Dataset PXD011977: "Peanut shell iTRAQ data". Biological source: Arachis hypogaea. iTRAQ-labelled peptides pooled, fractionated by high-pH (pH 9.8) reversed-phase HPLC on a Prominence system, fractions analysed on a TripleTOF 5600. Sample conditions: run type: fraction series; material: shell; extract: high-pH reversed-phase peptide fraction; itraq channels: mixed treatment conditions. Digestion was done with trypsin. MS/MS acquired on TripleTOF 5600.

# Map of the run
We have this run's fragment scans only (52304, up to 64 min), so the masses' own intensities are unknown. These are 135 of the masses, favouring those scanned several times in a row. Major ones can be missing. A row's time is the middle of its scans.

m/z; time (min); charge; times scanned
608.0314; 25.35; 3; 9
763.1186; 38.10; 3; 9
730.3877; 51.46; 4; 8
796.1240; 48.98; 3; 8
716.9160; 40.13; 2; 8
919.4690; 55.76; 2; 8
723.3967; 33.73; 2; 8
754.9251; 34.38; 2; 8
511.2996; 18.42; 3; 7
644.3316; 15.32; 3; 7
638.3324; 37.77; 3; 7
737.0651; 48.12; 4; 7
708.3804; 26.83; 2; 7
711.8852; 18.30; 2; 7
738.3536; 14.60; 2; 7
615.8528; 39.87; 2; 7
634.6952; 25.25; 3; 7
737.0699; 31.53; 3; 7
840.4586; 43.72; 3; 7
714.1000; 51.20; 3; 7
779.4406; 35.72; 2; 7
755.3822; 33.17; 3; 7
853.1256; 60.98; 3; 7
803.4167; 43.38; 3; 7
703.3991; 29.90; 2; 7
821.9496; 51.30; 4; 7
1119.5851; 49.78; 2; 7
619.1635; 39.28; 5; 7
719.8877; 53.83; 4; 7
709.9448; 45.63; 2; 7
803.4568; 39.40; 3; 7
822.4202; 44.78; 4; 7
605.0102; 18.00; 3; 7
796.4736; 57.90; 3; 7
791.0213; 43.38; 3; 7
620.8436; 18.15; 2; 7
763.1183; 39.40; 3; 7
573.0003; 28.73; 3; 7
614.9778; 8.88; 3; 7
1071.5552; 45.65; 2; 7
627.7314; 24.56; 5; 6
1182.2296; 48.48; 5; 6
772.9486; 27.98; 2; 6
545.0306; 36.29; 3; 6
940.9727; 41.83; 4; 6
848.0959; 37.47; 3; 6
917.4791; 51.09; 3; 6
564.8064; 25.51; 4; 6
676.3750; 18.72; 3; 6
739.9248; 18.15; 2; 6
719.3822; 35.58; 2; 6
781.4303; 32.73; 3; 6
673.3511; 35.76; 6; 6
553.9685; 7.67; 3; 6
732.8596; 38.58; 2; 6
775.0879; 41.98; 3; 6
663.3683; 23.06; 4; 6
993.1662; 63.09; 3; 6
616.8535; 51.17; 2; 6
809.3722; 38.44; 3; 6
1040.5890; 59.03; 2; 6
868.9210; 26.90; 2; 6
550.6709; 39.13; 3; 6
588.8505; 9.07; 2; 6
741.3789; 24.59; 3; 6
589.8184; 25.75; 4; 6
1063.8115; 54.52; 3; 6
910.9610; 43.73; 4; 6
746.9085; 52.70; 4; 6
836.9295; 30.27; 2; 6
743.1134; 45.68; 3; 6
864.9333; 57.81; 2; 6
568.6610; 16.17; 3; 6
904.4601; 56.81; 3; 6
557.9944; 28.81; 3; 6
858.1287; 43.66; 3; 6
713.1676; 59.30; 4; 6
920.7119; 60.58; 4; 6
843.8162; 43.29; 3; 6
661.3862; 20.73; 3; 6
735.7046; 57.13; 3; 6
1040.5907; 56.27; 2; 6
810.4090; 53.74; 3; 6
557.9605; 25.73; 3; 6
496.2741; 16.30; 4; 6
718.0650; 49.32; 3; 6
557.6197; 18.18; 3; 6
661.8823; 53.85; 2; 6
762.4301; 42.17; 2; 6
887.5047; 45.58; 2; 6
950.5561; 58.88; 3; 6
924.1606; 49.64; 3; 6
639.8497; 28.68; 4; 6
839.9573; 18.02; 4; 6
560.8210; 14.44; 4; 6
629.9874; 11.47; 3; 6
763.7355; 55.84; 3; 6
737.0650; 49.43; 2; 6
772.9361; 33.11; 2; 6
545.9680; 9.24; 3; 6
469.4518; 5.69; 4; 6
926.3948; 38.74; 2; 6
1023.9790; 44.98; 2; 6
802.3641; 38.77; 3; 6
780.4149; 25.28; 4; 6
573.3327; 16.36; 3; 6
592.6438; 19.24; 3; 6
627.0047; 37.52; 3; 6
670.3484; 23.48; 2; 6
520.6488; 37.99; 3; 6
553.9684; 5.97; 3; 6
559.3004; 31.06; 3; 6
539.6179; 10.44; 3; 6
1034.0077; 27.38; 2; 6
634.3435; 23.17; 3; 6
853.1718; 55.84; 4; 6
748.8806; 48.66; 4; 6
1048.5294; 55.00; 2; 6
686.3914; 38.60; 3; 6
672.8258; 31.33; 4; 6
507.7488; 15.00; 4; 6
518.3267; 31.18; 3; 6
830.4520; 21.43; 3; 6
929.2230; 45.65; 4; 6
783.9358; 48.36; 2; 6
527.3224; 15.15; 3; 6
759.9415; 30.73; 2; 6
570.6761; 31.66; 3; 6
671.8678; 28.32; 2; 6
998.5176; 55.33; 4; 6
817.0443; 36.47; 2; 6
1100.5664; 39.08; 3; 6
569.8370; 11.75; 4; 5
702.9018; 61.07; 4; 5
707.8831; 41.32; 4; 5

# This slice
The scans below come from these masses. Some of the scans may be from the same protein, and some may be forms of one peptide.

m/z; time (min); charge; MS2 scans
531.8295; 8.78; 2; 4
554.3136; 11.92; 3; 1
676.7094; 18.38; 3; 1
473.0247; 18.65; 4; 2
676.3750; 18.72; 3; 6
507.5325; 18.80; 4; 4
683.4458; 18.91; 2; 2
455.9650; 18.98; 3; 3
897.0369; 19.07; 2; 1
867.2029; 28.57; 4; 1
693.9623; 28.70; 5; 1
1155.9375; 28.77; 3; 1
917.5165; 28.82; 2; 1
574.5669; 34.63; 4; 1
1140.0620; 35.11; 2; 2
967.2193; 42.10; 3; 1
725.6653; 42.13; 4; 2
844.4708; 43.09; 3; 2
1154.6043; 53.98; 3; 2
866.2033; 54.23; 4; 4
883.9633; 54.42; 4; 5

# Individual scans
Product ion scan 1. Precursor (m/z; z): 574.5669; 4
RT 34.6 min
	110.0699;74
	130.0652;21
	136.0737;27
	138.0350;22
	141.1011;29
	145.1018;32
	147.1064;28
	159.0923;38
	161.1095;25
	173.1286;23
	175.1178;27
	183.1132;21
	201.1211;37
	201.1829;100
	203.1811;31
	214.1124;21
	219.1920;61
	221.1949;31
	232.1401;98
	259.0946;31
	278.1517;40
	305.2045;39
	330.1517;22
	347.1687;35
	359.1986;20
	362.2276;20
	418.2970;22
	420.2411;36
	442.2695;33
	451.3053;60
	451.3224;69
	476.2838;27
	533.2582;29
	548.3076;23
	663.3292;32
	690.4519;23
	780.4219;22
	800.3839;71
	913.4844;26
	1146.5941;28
Likeliest peptide: (+304.21)-HFQAENDILMEVIK(+304.21)
Confidence: low, 50%
From: Phospholipase A-2-activating protein (Ahy_B03g068150, A0A445A8S8), if the peptide is right
Peak assignments: Imm-H = 110.0699; b3++ = 359.1986; b1+ = 442.2695; y1+ = 451.3224

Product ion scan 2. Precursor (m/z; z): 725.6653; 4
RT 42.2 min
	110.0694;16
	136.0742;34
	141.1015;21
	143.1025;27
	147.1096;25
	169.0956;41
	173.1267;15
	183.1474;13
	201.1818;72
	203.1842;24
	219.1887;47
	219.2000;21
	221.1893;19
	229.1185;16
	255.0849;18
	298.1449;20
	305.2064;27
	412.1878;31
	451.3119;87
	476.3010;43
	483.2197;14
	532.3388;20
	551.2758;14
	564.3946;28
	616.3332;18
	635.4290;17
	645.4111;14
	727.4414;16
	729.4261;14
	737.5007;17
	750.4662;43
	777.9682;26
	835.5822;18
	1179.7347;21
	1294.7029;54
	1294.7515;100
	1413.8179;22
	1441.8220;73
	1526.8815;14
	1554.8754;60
Likeliest peptide: (+304.21)-K(+304.21)VDVEDFLPAENAIDAIK(+304.21)
Confidence: high, 99%
From: inorganic diphosphatase (Ahy_Scaffold1g106729, A0A444WRM0)
Peak assignments: int(PA-CO) = 141.1015; int(PA) = 169.0956; cleaved tag = 305.2064; y1+ = 451.3119; b3++ = 476.3010; y2+ = 564.3946; y9-NH3++ = 616.3332; y3+ = 635.4290; b1+ = 737.5007; y4+ = 750.4662; b6+ = 1294.7515; b7+ = 1441.8220; a8+ = 1526.8815; b8+ = 1554.8754

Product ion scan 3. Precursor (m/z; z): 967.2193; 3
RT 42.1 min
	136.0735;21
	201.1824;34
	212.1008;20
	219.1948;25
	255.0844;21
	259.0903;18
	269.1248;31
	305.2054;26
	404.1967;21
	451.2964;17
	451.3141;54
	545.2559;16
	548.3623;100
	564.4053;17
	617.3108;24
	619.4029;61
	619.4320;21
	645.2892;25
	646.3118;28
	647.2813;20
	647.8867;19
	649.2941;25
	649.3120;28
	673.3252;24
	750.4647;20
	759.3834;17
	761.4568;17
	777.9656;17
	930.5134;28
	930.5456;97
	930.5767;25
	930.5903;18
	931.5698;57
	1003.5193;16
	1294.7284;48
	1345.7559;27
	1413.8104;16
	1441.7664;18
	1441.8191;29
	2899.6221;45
The same neutral mass as scan 2, at another charge and at about the same time. Recurring here: that scan's b6+, b7+, y1+, y2+ and y4+.
Likeliest peptide: (+304.21)-K(+304.21)VDVEDFLPAENAIDAIK(+304.21)
Confidence: fairly high, 90%
From: inorganic diphosphatase (Ahy_Scaffold1g106729, A0A444WRM0)
Peak assignments: y1+ = 451.3141; y2+ = 564.4053; b6++ = 647.8867; y4+ = 750.4647; b8++ = 777.9656; b6+ = 1294.7284; y10+ = 1345.7559; b7+ = 1441.8191

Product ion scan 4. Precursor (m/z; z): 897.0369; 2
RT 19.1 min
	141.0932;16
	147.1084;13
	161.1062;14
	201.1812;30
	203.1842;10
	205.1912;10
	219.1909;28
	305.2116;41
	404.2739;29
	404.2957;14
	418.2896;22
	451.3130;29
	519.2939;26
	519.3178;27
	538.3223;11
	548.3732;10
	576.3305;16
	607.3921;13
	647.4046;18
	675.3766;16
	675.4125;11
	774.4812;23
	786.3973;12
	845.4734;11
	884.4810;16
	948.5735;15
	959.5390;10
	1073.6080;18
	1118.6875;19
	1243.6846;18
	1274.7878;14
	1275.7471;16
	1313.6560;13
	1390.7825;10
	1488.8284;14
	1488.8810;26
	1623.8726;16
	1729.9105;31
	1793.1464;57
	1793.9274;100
Likeliest peptide: (+304.21)-VDGVVAGGGGLGVK(+304.21)
Confidence: high, 99%
From: XS domain-containing protein (Ahy_A09g042363, A0A445BFL8)
Peak assignments: cleaved tag = 305.2116; b1+ = 404.2739; y1+ = 451.3130; b2+ = 519.3178; b3+ = 576.3305; b5+ = 774.4812; y8+ = 948.5735; b8+ = 959.5390; b10+ = 1073.6080; y10+ = 1118.6875; b12+ = 1243.6846; y12+ = 1274.7878

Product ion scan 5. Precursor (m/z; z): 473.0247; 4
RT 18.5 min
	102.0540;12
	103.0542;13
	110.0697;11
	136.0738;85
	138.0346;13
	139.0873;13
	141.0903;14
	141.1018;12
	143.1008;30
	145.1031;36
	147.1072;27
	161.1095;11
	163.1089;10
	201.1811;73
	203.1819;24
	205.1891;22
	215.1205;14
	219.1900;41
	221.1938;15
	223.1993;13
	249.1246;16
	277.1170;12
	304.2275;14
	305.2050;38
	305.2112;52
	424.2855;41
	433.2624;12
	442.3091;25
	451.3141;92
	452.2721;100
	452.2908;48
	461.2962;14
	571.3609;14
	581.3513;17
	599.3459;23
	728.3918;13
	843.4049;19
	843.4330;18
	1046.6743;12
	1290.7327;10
Likeliest peptide: (+304.21)-FFEDYK(+304.21)K(+304.21)
Confidence: high, 99%
From: inorganic diphosphatase (Ahy_Scaffold1g106729, A0A444WRM0)
Peak assignments: Imm-E = 102.0540; Imm-Y = 136.0738; int(FE) = 277.1170; cleaved tag = 305.2112; a1+ = 424.2855; y2++ = 442.3091; y1+ = 451.3141; b1+ = 452.2721; a2+ = 571.3609; y4++ = 581.3513; b2+ = 599.3459; b3+ = 728.3918; b4+ = 843.4049; y3+ = 1046.6743; y5+ = 1290.7327

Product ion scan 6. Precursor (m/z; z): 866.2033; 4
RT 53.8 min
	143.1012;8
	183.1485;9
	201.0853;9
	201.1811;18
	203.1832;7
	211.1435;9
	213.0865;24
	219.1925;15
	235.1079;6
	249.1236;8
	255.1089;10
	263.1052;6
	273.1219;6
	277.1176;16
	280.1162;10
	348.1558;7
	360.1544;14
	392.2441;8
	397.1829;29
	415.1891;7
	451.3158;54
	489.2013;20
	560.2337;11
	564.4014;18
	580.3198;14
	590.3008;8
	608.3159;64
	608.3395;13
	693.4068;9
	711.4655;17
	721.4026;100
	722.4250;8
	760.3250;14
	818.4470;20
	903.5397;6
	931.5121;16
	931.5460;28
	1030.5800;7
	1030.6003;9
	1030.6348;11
Likeliest peptide: (+304.21)-SSELPLVGNTAPDFEAEAVFDQEFIK(+304.21)
Confidence: fairly high, 90%
From: thioredoxin-dependent peroxiredoxin (Ahy_A02g005667, A0A445E7Y2)
Peak assignments: int(LP-CO) = 183.1485; int(EA) = 201.0853; int(LP) = 211.1435; int(PD) = 213.0865; int(FE-CO) = 249.1236; int(FE) = 277.1176; int(FEA) = 348.1558; int(PDF) = 360.1544; b1+ = 392.2441; y1+ = 451.3158; int(PDFEA) = 560.2337; y2+ = 564.4014; a3+ = 580.3198; b3-H2O+ = 590.3008; b3+ = 608.3159; a4+ = 693.4068; y3+ = 711.4655; b4+ = 721.4026; b5+ = 818.4470; a6+ = 903.5397; b6+ = 931.5460; b7+ = 1030.6003

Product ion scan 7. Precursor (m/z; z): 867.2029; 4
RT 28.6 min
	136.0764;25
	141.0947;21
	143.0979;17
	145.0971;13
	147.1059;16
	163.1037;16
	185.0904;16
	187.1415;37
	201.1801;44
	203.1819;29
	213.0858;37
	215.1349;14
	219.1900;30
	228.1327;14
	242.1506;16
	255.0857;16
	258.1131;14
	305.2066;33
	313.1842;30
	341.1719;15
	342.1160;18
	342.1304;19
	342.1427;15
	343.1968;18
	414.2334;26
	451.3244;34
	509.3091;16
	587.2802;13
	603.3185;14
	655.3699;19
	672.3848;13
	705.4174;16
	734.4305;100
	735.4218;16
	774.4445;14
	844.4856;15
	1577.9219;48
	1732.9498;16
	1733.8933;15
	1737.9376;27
Likeliest peptide: TLQALQYVQENPDEVC(+57.02)PAGWK(+304.21)PGEK(+304.21)
Confidence: fairly high, 90%
From: thioredoxin-dependent peroxiredoxin (Ahy_A02g005667, A0A445E7Y2)
Peak assignments: Imm-Y = 136.0764; int(PD-CO) = 185.0904; a2+ = 187.1415; int(PD) = 213.0858; b2+ = 215.1349; int(VQ) = 228.1327; int(LQ) = 242.1506; int(LQA) = 313.1842; int(PDE) = 342.1304; b3+ = 343.1968; b4+ = 414.2334; y1+ = 451.3244; b5-H2O+ = 509.3091; b6+ = 655.3699; y7++ = 705.4174; y4+ = 734.4305; y9+ = 1577.9219; y10+ = 1737.9376

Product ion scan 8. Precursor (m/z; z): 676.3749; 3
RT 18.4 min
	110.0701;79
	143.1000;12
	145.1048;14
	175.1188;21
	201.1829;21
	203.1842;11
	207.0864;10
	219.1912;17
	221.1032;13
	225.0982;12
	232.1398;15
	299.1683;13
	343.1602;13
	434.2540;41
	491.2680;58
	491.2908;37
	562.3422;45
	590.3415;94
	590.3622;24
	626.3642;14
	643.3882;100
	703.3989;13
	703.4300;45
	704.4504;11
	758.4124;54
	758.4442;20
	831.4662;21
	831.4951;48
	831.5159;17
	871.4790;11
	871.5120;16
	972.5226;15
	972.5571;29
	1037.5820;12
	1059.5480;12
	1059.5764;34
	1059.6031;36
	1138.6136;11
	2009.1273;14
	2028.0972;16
Likeliest peptide: (+304.21)-EGVIQHSTIN(+0.98)NLAIGR
Confidence: high, 99%
From: thioredoxin-dependent peroxiredoxin (Ahy_A02g005667, A0A445E7Y2)
Peak assignments: Imm-H = 110.0701; y1+ = 175.1188; int(HS-H2O) = 207.0864; int(HS) = 225.0982; y2+ = 232.1398; int(NLA) = 299.1683; int(IN(+0.98)N) = 343.1602; b1+ = 434.2540; b2+ = 491.2680; a3+ = 562.3422; b3+ = 590.3415; y6-NH3+ = 626.3642; y6+ = 643.3882; b4+ = 703.4300; y7+ = 758.4124; b5+ = 831.4951; y8+ = 871.5120; y9+ = 972.5571; b7-H2O+ = 1037.5820; y10+ = 1059.5764; b8-H2O+ = 1138.6136

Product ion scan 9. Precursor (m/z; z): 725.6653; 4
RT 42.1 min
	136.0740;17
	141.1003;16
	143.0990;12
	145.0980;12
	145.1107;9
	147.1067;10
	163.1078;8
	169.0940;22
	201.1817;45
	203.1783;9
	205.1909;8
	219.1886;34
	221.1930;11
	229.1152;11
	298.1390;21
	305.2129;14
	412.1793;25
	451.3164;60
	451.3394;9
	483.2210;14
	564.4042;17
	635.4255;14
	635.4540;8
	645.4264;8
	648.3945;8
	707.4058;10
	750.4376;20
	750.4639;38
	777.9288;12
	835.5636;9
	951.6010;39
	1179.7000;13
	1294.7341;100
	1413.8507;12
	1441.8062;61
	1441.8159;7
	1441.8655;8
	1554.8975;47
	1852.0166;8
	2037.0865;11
The same precursor as scan 2 and at about the same time. Recurring here: scan 2's b6+, b7+, b8+, y1+, y2+, y3+ and y4+.
Likeliest peptide: (+304.21)-K(+304.21)VDVEDFLPAENAIDAIK(+304.21)
Confidence: high, 99%
From: inorganic diphosphatase (Ahy_Scaffold1g106729, A0A444WRM0)
Peak assignments: int(VE) = 229.1152; int(PAE) = 298.1390; cleaved tag = 305.2129; int(PAEN) = 412.1793; y1+ = 451.3164; y2+ = 564.4042; y3+ = 635.4255; y4+ = 750.4639; b3+ = 951.6010; b5+ = 1179.7000; b6+ = 1294.7341; b7+ = 1441.8159; b8+ = 1554.8975; b11+ = 1852.0166; b13+ = 2037.0865

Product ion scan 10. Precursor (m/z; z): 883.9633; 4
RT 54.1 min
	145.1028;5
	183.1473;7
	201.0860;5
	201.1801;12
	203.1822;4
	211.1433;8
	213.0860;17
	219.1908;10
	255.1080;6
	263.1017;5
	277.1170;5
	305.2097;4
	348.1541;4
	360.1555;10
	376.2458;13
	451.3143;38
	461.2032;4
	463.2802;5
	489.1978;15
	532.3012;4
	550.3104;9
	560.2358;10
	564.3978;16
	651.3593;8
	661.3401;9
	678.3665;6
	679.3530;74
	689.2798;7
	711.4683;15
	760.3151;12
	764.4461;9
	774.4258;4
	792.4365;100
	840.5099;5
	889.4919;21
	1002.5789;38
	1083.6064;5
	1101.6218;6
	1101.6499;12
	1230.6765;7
Against scan 6, the neutral mass is about 71.04 Da heavier. The peaks in common include scan 6's y1+, y2+ and y3+. Shifted by that mass: that scan's b1+ to 463.2802 (b2+ here), b3+ to 679.3530 (b4+ here), b4+ to 792.4365 (b5+ here), b5+ to 889.4919 (b6+ here), b6+ to 1002.5789 (b7+ here).
Likeliest peptide: (+304.21)-ASSELPLVGNTAPDFEAEAVFDQEFIK(+304.21)
Confidence: high, 99%
From: thioredoxin-dependent peroxiredoxin (Ahy_A02g005667, A0A445E7Y2)
Peak assignments: int(LP-CO) = 183.1473; int(EA) = 201.0860; int(LP) = 211.1433; int(PD) = 213.0860; int(DF) = 263.1017; int(FE) = 277.1170; cleaved tag = 305.2097; int(FEA) = 348.1541; int(PDF) = 360.1555; b1+ = 376.2458; y1+ = 451.3143; b2+ = 463.2802; int(PDFE) = 489.1978; b3-H2O+ = 532.3012; b3+ = 550.3104; int(PDFEA) = 560.2358; y2+ = 564.3978; a4+ = 651.3593; b4-H2O+ = 661.3401; b4+ = 679.3530; int(PDFEAE) = 689.2798; y3+ = 711.4683; a5+ = 764.4461; b5-H2O+ = 774.4258; b5+ = 792.4365; y4+ = 840.5099; b6+ = 889.4919; b7+ = 1002.5789; y6+ = 1083.6064; b8+ = 1101.6499; y7+ = 1230.6765

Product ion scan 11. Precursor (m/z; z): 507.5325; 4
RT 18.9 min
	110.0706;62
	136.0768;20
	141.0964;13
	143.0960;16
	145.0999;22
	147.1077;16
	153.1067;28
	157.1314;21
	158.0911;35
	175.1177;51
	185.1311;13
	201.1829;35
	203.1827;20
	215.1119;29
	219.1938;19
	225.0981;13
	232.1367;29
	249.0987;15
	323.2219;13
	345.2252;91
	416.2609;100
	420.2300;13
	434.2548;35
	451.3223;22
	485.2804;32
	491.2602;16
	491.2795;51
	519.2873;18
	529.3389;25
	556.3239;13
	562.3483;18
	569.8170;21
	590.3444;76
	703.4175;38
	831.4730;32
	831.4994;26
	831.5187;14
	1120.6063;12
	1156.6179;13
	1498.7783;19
The same neutral mass as scan 8, at another charge. A modification may sit on another residue here, which would move the fragments between the two sites. Recurring here: that scan's b1+, b2+, b3+, b4+, b5+, y1+ and y2+.
Likeliest peptide: (+304.21)-EGVIQHSTINN(+0.98)LAIGR
Confidence: medium, 65%
Next best: (+304.21)-EGVIQHSTIN(+0.98)NLAIGR, very low, 25%
From: thioredoxin-dependent peroxiredoxin (Ahy_A02g005667, A0A445E7Y2)
Peak assignments for the first candidate: Imm-H = 110.0706; y1-NH3+ = 158.0911; y1+ = 175.1177; y2-NH3+ = 215.1119; int(HS) = 225.0981; y2+ = 232.1367; y3+ = 345.2252; y4+ = 416.2609; b1+ = 434.2548; b2+ = 491.2795; b7-H2O++ = 519.2873; y5+ = 529.3389; a3+ = 562.3483; b8-H2O++ = 569.8170; b3+ = 590.3444; b4+ = 703.4175; b5+ = 831.4994; b8+ = 1156.6179; b11+ = 1498.7783

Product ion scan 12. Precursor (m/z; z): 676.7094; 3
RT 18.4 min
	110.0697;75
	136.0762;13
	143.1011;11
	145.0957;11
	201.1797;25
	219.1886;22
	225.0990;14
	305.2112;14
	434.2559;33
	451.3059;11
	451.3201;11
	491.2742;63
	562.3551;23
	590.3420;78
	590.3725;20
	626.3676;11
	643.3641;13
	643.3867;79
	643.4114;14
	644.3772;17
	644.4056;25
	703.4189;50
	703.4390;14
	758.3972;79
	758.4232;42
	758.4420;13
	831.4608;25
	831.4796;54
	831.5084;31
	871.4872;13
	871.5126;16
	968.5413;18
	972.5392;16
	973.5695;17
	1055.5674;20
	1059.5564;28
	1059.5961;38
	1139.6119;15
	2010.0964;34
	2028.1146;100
Likeliest peptide: (+304.21)-EGVIQHSTIN(+0.98)NLAIGR as its M+1 isotope
Confidence: fairly high, 90%
From: thioredoxin-dependent peroxiredoxin (Ahy_A02g005667, A0A445E7Y2)
Peak assignments: Imm-H = 110.0697; int(HS) = 225.0990; cleaved tag = 305.2112; b1+ = 434.2559; b2+ = 491.2742; a3+ = 562.3551; b3+ = 590.3420; y6-NH3+ = 626.3676; y6+ = 643.3867; b4+ = 703.4390; y7+ = 758.4232; b5+ = 831.4796; y8+ = 871.4872; b6+ = 968.5413; y9+ = 972.5392; b7+ = 1055.5674; y10+ = 1059.5961; b8-NH3+ = 1139.6119

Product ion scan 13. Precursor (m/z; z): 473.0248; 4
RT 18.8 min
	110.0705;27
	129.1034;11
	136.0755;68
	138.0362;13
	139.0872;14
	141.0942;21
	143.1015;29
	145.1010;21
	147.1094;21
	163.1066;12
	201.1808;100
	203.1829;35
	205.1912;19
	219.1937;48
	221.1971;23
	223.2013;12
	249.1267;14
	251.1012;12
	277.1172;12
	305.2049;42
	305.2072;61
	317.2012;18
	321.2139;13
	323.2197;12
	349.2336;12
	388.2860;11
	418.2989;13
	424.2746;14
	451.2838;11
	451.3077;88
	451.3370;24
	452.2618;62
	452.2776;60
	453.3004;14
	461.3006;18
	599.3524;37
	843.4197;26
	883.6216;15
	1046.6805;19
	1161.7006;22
The same precursor as scan 5 and at about the same time. The peaks in common include that scan's b1+, b2+, b4+ and y3+.
Likeliest peptide: (+304.21)-FFEDYK(+304.21)K(+304.21)
Confidence: high, 99%
From: inorganic diphosphatase (Ahy_Scaffold1g106729, A0A444WRM0)
Peak assignments: Imm-Y = 136.0755; b1+ = 452.2776; b2+ = 599.3524; b4+ = 843.4197; y2+ = 883.6216; y3+ = 1046.6805; y4+ = 1161.7006

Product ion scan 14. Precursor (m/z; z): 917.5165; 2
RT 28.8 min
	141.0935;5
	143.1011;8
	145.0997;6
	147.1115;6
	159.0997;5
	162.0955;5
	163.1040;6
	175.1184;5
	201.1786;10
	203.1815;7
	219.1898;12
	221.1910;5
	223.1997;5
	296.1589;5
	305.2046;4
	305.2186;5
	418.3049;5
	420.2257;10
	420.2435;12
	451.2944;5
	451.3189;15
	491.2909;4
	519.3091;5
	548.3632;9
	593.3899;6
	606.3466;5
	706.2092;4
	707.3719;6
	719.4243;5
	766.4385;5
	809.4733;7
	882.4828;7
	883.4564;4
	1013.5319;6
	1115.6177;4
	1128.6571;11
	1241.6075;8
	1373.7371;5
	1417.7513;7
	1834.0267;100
Likeliest peptide: (+304.21)-DVSLYMIDAAK(+304.21)
Confidence: high, 99%
From: non-specific serine/threonine protein kinase (Ahy_B05g075294, A0A444Z0Y3)
Peak assignments: b1+ = 420.2435; y1+ = 451.3189; b2+ = 519.3091; y3+ = 593.3899; b3+ = 606.3466; b4+ = 719.4243; b5+ = 882.4828; b6+ = 1013.5319; y7+ = 1115.6177; parent+ = 1834.0267

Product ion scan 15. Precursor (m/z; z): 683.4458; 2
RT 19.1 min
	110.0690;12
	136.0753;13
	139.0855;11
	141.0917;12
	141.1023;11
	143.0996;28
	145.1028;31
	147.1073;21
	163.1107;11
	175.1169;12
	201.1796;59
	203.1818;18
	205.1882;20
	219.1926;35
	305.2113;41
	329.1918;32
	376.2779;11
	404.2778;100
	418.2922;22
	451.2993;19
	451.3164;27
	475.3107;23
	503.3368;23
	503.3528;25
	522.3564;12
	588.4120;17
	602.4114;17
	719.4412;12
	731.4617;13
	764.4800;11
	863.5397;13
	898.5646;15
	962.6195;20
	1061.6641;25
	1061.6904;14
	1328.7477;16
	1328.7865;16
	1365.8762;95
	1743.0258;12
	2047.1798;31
Likeliest peptide: (+304.21)-VVVELAK(+304.21)
Confidence: high, 99%
From: Dienelactone hydrolase domain-containing protein (Ahy_B01g055833, A0A445AX91)
Peak assignments: cleaved tag = 305.2113; b1+ = 404.2778; y1+ = 451.3164; b2+ = 503.3528; y2+ = 522.3564; b3+ = 602.4114; b4+ = 731.4617; y4+ = 764.4800; y5+ = 863.5397; y6+ = 962.6195

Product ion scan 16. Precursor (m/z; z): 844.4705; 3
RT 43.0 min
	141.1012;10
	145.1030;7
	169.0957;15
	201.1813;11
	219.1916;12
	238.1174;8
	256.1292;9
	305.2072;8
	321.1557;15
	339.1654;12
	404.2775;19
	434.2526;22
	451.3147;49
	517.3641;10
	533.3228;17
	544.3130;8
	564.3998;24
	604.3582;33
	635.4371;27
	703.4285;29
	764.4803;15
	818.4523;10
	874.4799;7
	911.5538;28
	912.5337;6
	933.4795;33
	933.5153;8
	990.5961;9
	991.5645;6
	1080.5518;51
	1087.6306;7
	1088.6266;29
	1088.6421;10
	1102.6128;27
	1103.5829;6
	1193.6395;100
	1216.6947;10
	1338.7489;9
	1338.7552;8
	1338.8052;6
Likeliest peptide: (+304.21)-EVAVN(+0.98)DFLPASTAFEAIK(+304.21)
Confidence: high, 99%
From: a variant or close relative of inorganic diphosphatase (Ahy_Scaffold1g106729, A0A444WRM0)
Peak assignments: int(PA-CO) = 141.1012; int(PA) = 169.0957; int(PAS-H2O) = 238.1174; int(PAS) = 256.1292; b1+ = 434.2526; y1+ = 451.3147; b2+ = 533.3228; y2+ = 564.3998; b3+ = 604.3582; y3+ = 635.4371; b4+ = 703.4285; y4+ = 764.4803; b5+ = 818.4523; y5+ = 911.5538; b6+ = 933.4795; b7+ = 1080.5518; b8+ = 1193.6395; y10+ = 1338.7552

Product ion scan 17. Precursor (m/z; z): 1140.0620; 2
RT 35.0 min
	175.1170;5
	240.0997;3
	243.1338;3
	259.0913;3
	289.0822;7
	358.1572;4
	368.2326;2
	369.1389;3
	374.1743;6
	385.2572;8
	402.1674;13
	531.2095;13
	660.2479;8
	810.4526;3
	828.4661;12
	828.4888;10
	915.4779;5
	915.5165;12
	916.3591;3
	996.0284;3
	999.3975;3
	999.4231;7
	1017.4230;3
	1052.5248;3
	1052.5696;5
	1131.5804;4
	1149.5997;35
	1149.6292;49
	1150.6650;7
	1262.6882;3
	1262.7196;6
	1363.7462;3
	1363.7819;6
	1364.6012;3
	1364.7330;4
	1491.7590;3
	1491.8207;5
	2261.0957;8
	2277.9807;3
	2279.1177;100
Likeliest peptide: (+42.01)-MDLEEQQTLPHSPFAQPIR
Confidence: high, 99%
From: Aspartate/glutamate/uridylate kinase domain-containing protein (Ahy_B05g077686, A0A444Z5K9)
Peak assignments: y1+ = 175.1170; int(LE) = 243.1338; int(EE) = 259.0913; b2+ = 289.0822; int(DLE) = 358.1572; y3-NH3+ = 368.2326; a3+ = 374.1743; y3+ = 385.2572; b3+ = 402.1674; b4+ = 531.2095; b5+ = 660.2479; y7+ = 828.4661; y8+ = 915.5165; b7+ = 916.3591; y17++ = 996.0284; b8-H2O+ = 999.3975; b8+ = 1017.4230; y9+ = 1052.5696; y10+ = 1149.6292; y11+ = 1262.6882; y12+ = 1363.7462; b11+ = 1364.6012; y13+ = 1491.8207

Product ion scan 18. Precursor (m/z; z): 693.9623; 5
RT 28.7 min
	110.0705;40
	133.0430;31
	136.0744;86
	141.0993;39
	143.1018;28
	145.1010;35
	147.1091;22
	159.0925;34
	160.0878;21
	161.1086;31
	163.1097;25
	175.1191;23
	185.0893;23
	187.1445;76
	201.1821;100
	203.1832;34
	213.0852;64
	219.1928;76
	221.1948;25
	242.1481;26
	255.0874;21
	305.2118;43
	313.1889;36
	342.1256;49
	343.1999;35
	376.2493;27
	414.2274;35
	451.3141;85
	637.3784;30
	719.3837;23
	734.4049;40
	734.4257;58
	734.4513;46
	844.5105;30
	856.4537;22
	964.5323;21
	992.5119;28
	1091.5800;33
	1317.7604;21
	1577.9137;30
Same neutral mass as scan 7, at another charge and at about the same time. The peaks in common include scan 7's b3+, b4+, y1+, y4+ and y9+.
Likeliest peptide: TLQALQYVQENPDEVC(+57.02)PAGWK(+304.21)PGEK(+304.21)
Confidence: fairly high, 90%
From: thioredoxin-dependent peroxiredoxin (Ahy_A02g005667, A0A445E7Y2)
Peak assignments: Imm-C(cam) = 133.0430; Imm-Y = 136.0744; Imm-W = 159.0925; a2+ = 187.1445; cleaved tag = 305.2118; int(PDE) = 342.1256; b3+ = 343.1999; b4+ = 414.2274; y1+ = 451.3141; y3+ = 637.3784; y4+ = 734.4257; y9+ = 1577.9137

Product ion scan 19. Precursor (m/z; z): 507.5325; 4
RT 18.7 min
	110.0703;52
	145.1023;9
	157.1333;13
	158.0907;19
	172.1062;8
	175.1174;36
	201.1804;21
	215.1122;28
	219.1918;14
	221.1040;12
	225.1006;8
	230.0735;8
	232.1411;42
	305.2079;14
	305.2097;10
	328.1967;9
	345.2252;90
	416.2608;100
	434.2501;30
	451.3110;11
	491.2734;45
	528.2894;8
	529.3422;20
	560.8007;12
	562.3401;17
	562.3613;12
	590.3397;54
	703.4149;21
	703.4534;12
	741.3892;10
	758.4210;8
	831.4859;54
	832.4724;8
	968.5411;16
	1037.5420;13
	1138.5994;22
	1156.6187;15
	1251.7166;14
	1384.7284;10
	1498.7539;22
The same neutral mass as scan 8, in a different charge state and at about the same time. Shared peaks include that scan's b1+, b2+, b3+, b4+, b5+, y1+, y2+ and y7+.
Likeliest peptide: (+304.21)-EGVIQHSTIN(+0.98)NLAIGR
Confidence: low, 50%
Next best: (+304.21)-EGVIQHSTINN(+0.98)LAIGR, low, 45%
From: thioredoxin-dependent peroxiredoxin (Ahy_A02g005667, A0A445E7Y2)
Peak assignments for the first candidate: Imm-H = 110.0703; y1-NH3+ = 158.0907; y1+ = 175.1174; y2-NH3+ = 215.1122; int(N(+0.98)N) = 230.0735; y2+ = 232.1411; cleaved tag = 305.2097; y3-NH3+ = 328.1967; y3+ = 345.2252; y4+ = 416.2608; b1+ = 434.2501; b2+ = 491.2734; b7++ = 528.2894; y5+ = 529.3422; a3+ = 562.3401; b3+ = 590.3397; b4+ = 703.4149; y7-NH3+ = 741.3892; y7+ = 758.4210; b5+ = 831.4859; b6+ = 968.5411; b8-H2O+ = 1138.5994; b8+ = 1156.6187; b10+ = 1384.7284; b11+ = 1498.7539

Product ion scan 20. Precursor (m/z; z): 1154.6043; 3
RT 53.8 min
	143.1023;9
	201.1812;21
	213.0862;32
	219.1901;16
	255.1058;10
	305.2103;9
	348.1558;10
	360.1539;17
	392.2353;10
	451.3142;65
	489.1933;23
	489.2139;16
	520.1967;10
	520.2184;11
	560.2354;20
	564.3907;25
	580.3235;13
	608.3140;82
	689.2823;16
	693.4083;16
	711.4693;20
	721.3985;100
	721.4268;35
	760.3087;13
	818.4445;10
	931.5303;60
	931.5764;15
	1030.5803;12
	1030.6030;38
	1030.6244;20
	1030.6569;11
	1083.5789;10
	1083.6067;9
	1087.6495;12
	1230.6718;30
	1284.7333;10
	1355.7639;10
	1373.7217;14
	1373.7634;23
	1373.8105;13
The same neutral mass as scan 6, in a different charge state and at about the same time. Recurring here: scan 6's b3+, b4+, b5+, b6+, b7+, y1+, y2+ and y3+.
Likeliest peptide: (+304.21)-SSELPLVGNTAPDFEAEAVFDQEFIK(+304.21)
Confidence: fairly high, 90%
From: thioredoxin-dependent peroxiredoxin (Ahy_A02g005667, A0A445E7Y2)
Peak assignments: int(PD) = 213.0862; cleaved tag = 305.2103; int(FEA) = 348.1558; int(PDF) = 360.1539; b1+ = 392.2353; y1+ = 451.3142; int(PDFE) = 489.1933; int(PDFEA) = 560.2354; y2+ = 564.3907; a3+ = 580.3235; b3+ = 608.3140; a4+ = 693.4083; y3+ = 711.4693; b4+ = 721.3985; b5+ = 818.4445; b6+ = 931.5303; b7+ = 1030.6030; y6+ = 1083.6067; b8+ = 1087.6495; y7+ = 1230.6718; b10-H2O+ = 1284.7333; b11-H2O+ = 1355.7639; b11+ = 1373.7634

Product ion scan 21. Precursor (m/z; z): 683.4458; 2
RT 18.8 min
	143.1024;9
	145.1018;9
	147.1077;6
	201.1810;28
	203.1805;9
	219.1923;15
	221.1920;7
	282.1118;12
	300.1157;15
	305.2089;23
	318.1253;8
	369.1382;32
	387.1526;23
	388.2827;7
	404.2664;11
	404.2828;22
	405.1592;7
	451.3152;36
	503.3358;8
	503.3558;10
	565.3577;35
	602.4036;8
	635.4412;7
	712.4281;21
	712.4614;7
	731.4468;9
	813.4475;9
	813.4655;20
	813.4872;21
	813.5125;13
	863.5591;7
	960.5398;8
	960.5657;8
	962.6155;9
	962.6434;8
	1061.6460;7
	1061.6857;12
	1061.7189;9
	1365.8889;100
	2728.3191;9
The same precursor as scan 15 and at about the same time. Recurring here: scan 15's b1+, b2+, b4+, y1+, y5+ and y6+.
Likeliest peptide: (+304.21)-VVVELAK(+304.21)
Confidence: fairly high, 95%
From: Dienelactone hydrolase domain-containing protein (Ahy_B01g055833, A0A445AX91)
Peak assignments: b1+ = 404.2828; y1+ = 451.3152; b2+ = 503.3558; y3+ = 635.4412; b4+ = 731.4468; y5+ = 863.5591; y6+ = 962.6155; parent+ = 1365.8889

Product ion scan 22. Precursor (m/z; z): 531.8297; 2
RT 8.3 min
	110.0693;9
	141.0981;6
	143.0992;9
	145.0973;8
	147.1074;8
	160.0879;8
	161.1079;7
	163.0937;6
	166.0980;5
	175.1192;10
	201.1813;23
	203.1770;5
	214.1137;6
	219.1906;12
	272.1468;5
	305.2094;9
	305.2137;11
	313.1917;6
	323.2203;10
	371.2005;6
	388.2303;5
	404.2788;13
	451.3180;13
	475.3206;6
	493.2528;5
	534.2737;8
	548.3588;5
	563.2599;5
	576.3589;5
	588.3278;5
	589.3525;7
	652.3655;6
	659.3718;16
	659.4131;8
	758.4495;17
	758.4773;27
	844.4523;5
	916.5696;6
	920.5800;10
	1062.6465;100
Likeliest peptide: (+304.21)-VATVNVR
Confidence: fairly high, 90%
From: BAHD acyltransferase (Ahy_B02g061107, A0A445AK82)
Peak assignments: y1+ = 175.1192; cleaved tag = 305.2137; y3-NH3+ = 371.2005; y3+ = 388.2303; b1+ = 404.2788; b2+ = 475.3206; b3+ = 576.3589; y6+ = 659.3718

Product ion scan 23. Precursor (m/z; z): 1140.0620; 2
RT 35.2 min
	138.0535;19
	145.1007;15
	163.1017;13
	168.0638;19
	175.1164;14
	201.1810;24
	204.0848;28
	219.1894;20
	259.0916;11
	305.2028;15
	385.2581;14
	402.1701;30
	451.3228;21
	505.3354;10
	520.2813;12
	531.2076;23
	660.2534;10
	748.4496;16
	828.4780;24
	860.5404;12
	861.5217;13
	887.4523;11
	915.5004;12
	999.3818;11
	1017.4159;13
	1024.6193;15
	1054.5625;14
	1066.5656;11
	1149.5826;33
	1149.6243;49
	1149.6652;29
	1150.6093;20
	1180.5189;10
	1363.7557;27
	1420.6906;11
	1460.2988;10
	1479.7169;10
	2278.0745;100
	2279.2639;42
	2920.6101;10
Same precursor as scan 17 and at about the same time. Recurring here: scan 17's b5+, b8+, y1+, y3+, y7+, y8+, y10+ and y12+.
Likeliest peptide: (+42.01)-MDLEEQQTLPHSPFAQPIR
Confidence: high, 99%
From: Aspartate/glutamate/uridylate kinase domain-containing protein (Ahy_B05g077686, A0A444Z5K9)
Peak assignments: y1+ = 175.1164; y3+ = 385.2581; b3+ = 402.1701; b4+ = 531.2076; b5+ = 660.2534; y7+ = 828.4780; y8+ = 915.5004; b8+ = 1017.4159; y10+ = 1149.6243; y12+ = 1363.7557

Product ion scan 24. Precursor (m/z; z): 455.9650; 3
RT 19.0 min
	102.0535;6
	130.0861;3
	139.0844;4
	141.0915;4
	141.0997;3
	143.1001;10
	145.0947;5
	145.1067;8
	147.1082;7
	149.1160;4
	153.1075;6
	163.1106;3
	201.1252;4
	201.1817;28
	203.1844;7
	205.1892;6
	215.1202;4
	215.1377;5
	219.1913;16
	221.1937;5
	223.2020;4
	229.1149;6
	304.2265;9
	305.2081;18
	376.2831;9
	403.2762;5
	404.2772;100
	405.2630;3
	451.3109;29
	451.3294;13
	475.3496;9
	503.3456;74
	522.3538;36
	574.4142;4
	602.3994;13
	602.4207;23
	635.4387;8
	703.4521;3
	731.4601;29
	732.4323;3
Same neutral mass as scan 15, at another charge and at about the same time. Recurring here: that scan's b1+, b2+, b3+, b4+, y1+ and y2+.
Likeliest peptide: (+304.21)-VVVELAK(+304.21)
Confidence: high, 98%
From: Dienelactone hydrolase domain-containing protein (Ahy_B01g055833, A0A445AX91)
Peak assignments: Imm-E = 102.0535; a1+ = 376.2831; b1+ = 404.2772; y1+ = 451.3109; a2+ = 475.3496; b2+ = 503.3456; y2+ = 522.3538; a3+ = 574.4142; b3+ = 602.4207; y3+ = 635.4387; b4+ = 731.4601

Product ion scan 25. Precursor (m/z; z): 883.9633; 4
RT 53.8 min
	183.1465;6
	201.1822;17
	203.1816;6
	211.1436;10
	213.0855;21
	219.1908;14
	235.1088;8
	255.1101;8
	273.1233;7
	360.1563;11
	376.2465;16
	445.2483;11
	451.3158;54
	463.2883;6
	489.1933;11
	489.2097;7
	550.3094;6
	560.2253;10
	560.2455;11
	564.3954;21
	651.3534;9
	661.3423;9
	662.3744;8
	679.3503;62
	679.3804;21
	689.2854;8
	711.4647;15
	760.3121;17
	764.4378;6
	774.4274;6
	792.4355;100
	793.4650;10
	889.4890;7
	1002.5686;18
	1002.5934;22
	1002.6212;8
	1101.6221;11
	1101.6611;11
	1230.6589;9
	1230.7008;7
The same precursor as scan 10 and at about the same time. Shared peaks include scan 10's b4+, b5+, b6+, b7+, y1+, y2+, y3+ and y7+.
Likeliest peptide: (+304.21)-ASSELPLVGNTAPDFEAEAVFDQEFIK(+304.21)
Confidence: fairly high, 90%
From: thioredoxin-dependent peroxiredoxin (Ahy_A02g005667, A0A445E7Y2)
Peak assignments: int(LP-CO) = 183.1465; int(LP) = 211.1436; int(PD) = 213.0855; b1+ = 376.2465; y1+ = 451.3158; int(PDFE) = 489.1933; b3+ = 550.3094; y2+ = 564.3954; a4+ = 651.3534; b4-H2O+ = 661.3423; b4+ = 679.3503; y3+ = 711.4647; a5+ = 764.4378; b5-H2O+ = 774.4274; b5+ = 792.4355; b6+ = 889.4890; b7+ = 1002.5686; y7+ = 1230.6589

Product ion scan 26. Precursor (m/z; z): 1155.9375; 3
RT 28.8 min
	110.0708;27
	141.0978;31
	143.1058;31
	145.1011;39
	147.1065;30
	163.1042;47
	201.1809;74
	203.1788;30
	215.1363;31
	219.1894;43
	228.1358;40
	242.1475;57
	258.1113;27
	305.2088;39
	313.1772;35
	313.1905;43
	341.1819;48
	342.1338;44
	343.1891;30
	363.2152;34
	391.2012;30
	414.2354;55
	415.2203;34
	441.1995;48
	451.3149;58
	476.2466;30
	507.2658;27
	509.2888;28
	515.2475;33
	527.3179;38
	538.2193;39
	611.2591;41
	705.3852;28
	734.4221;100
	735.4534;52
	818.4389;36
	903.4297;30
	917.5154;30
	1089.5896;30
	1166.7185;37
Same neutral mass as scan 7, in a different charge state and at about the same time. The peaks in common include scan 7's b2+, b4+, y1+ and y4+.
Likeliest peptide: TLQALQYVQENPDEVC(+57.02)PAGWK(+304.21)PGEK(+304.21)
Confidence: fairly high, 90%
From: thioredoxin-dependent peroxiredoxin (Ahy_A02g005667, A0A445E7Y2)
Peak assignments: b2+ = 215.1363; b4+ = 414.2354; int(PDEV) = 441.1995; y1+ = 451.3149; int(ALQY) = 476.2466; b5+ = 527.3179; y4+ = 734.4221; b7+ = 818.4389; b8+ = 917.5154; y14++ = 1089.5896; y5+ = 1166.7185

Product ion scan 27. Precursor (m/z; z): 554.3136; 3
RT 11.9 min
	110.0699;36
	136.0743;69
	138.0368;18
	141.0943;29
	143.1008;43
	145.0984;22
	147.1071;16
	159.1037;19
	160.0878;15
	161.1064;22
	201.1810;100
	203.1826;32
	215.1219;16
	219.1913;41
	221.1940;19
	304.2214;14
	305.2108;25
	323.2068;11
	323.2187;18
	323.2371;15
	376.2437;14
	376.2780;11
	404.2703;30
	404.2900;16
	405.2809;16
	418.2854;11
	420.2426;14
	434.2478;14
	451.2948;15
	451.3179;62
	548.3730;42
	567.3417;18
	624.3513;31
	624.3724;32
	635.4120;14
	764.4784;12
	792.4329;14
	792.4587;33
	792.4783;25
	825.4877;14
Likeliest peptide: (+304.21)-VYGPAYASPK(+304.21)
Confidence: fairly high, 90%
From: glutathione transferase (Ahy_B10g101457, A0A444WZJ4)
Peak assignments: Imm-Y = 136.0743; y1+ = 451.3179; y2+ = 548.3730; b2+ = 567.3417; b3+ = 624.3724; y3+ = 635.4120; b5+ = 792.4587

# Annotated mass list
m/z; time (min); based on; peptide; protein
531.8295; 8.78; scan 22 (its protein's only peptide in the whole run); (+304.21)-VATVNVR; BAHD acyltransferase (A0A445AK82) (rests on one peptide)
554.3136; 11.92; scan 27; (+304.21)-VYGPAYASPK(+304.21); glutathione transferase (A0A444WZJ4)
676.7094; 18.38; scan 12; (+304.21)-EGVIQHSTIN(+0.98)NLAIGR as its M+1 isotope; thioredoxin-dependent peroxiredoxin (A0A445E7Y2)
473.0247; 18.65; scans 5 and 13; (+304.21)-FFEDYK(+304.21)K(+304.21); inorganic diphosphatase (A0A444WRM0)
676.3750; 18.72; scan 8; (+304.21)-EGVIQHSTIN(+0.98)NLAIGR; thioredoxin-dependent peroxiredoxin (A0A445E7Y2)
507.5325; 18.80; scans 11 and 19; (+304.21)-EGVIQHSTINN(+0.98)LAIGR (site uncertain); thioredoxin-dependent peroxiredoxin (A0A445E7Y2)
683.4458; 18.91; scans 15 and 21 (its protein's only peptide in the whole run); (+304.21)-VVVELAK(+304.21); Dienelactone hydrolase domain-containing protein (A0A445AX91) (rests on one peptide)
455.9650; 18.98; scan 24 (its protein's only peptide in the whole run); (+304.21)-VVVELAK(+304.21); Dienelactone hydrolase domain-containing protein (A0A445AX91) (rests on one peptide)
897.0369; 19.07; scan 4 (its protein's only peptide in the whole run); (+304.21)-VDGVVAGGGGLGVK(+304.21); XS domain-containing protein (A0A445BFL8) (rests on one peptide)
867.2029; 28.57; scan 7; TLQALQYVQENPDEVC(+57.02)PAGWK(+304.21)PGEK(+304.21); thioredoxin-dependent peroxiredoxin (A0A445E7Y2)
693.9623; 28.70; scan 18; TLQALQYVQENPDEVC(+57.02)PAGWK(+304.21)PGEK(+304.21); thioredoxin-dependent peroxiredoxin (A0A445E7Y2)
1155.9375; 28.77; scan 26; TLQALQYVQENPDEVC(+57.02)PAGWK(+304.21)PGEK(+304.21); thioredoxin-dependent peroxiredoxin (A0A445E7Y2)
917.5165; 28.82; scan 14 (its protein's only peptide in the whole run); (+304.21)-DVSLYMIDAAK(+304.21); non-specific serine/threonine protein kinase (A0A444Z0Y3) (rests on one peptide)
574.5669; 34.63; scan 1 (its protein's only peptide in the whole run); (+304.21)-HFQAENDILMEVIK(+304.21) (only a guess); Phospholipase A-2-activating protein (A0A445A8S8), if the peptide is right (rests on one peptide)
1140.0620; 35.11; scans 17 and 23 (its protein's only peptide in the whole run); (+42.01)-MDLEEQQTLPHSPFAQPIR; Aspartate/glutamate/uridylate kinase domain-containing protein (A0A444Z5K9) (rests on one peptide)
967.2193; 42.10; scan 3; (+304.21)-K(+304.21)VDVEDFLPAENAIDAIK(+304.21); inorganic diphosphatase (A0A444WRM0)
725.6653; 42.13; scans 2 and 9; (+304.21)-K(+304.21)VDVEDFLPAENAIDAIK(+304.21); inorganic diphosphatase (A0A444WRM0)
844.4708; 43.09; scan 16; (+304.21)-EVAVN(+0.98)DFLPASTAFEAIK(+304.21); a variant or close relative of inorganic diphosphatase (A0A444WRM0)
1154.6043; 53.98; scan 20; (+304.21)-SSELPLVGNTAPDFEAEAVFDQEFIK(+304.21); thioredoxin-dependent peroxiredoxin (A0A445E7Y2)
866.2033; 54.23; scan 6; (+304.21)-SSELPLVGNTAPDFEAEAVFDQEFIK(+304.21); thioredoxin-dependent peroxiredoxin (A0A445E7Y2)
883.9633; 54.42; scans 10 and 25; (+304.21)-ASSELPLVGNTAPDFEAEAVFDQEFIK(+304.21); thioredoxin-dependent peroxiredoxin (A0A445E7Y2)

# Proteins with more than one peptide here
- Scans 2, 3, 5, 9, 13 and 16: 3 peptides of inorganic diphosphatase (Ahy_Scaffold1g106729, A0A444WRM0) or of its close relatives.
- Scans 6, 7, 8, 10, 11, 12, 18, 19, 20, 25 and 26: 4 peptides of thioredoxin-dependent peroxiredoxin (Ahy_A02g005667, A0A445E7Y2). These scans cover residues 70-96, 205-220 and 228-252 of its 268 residues.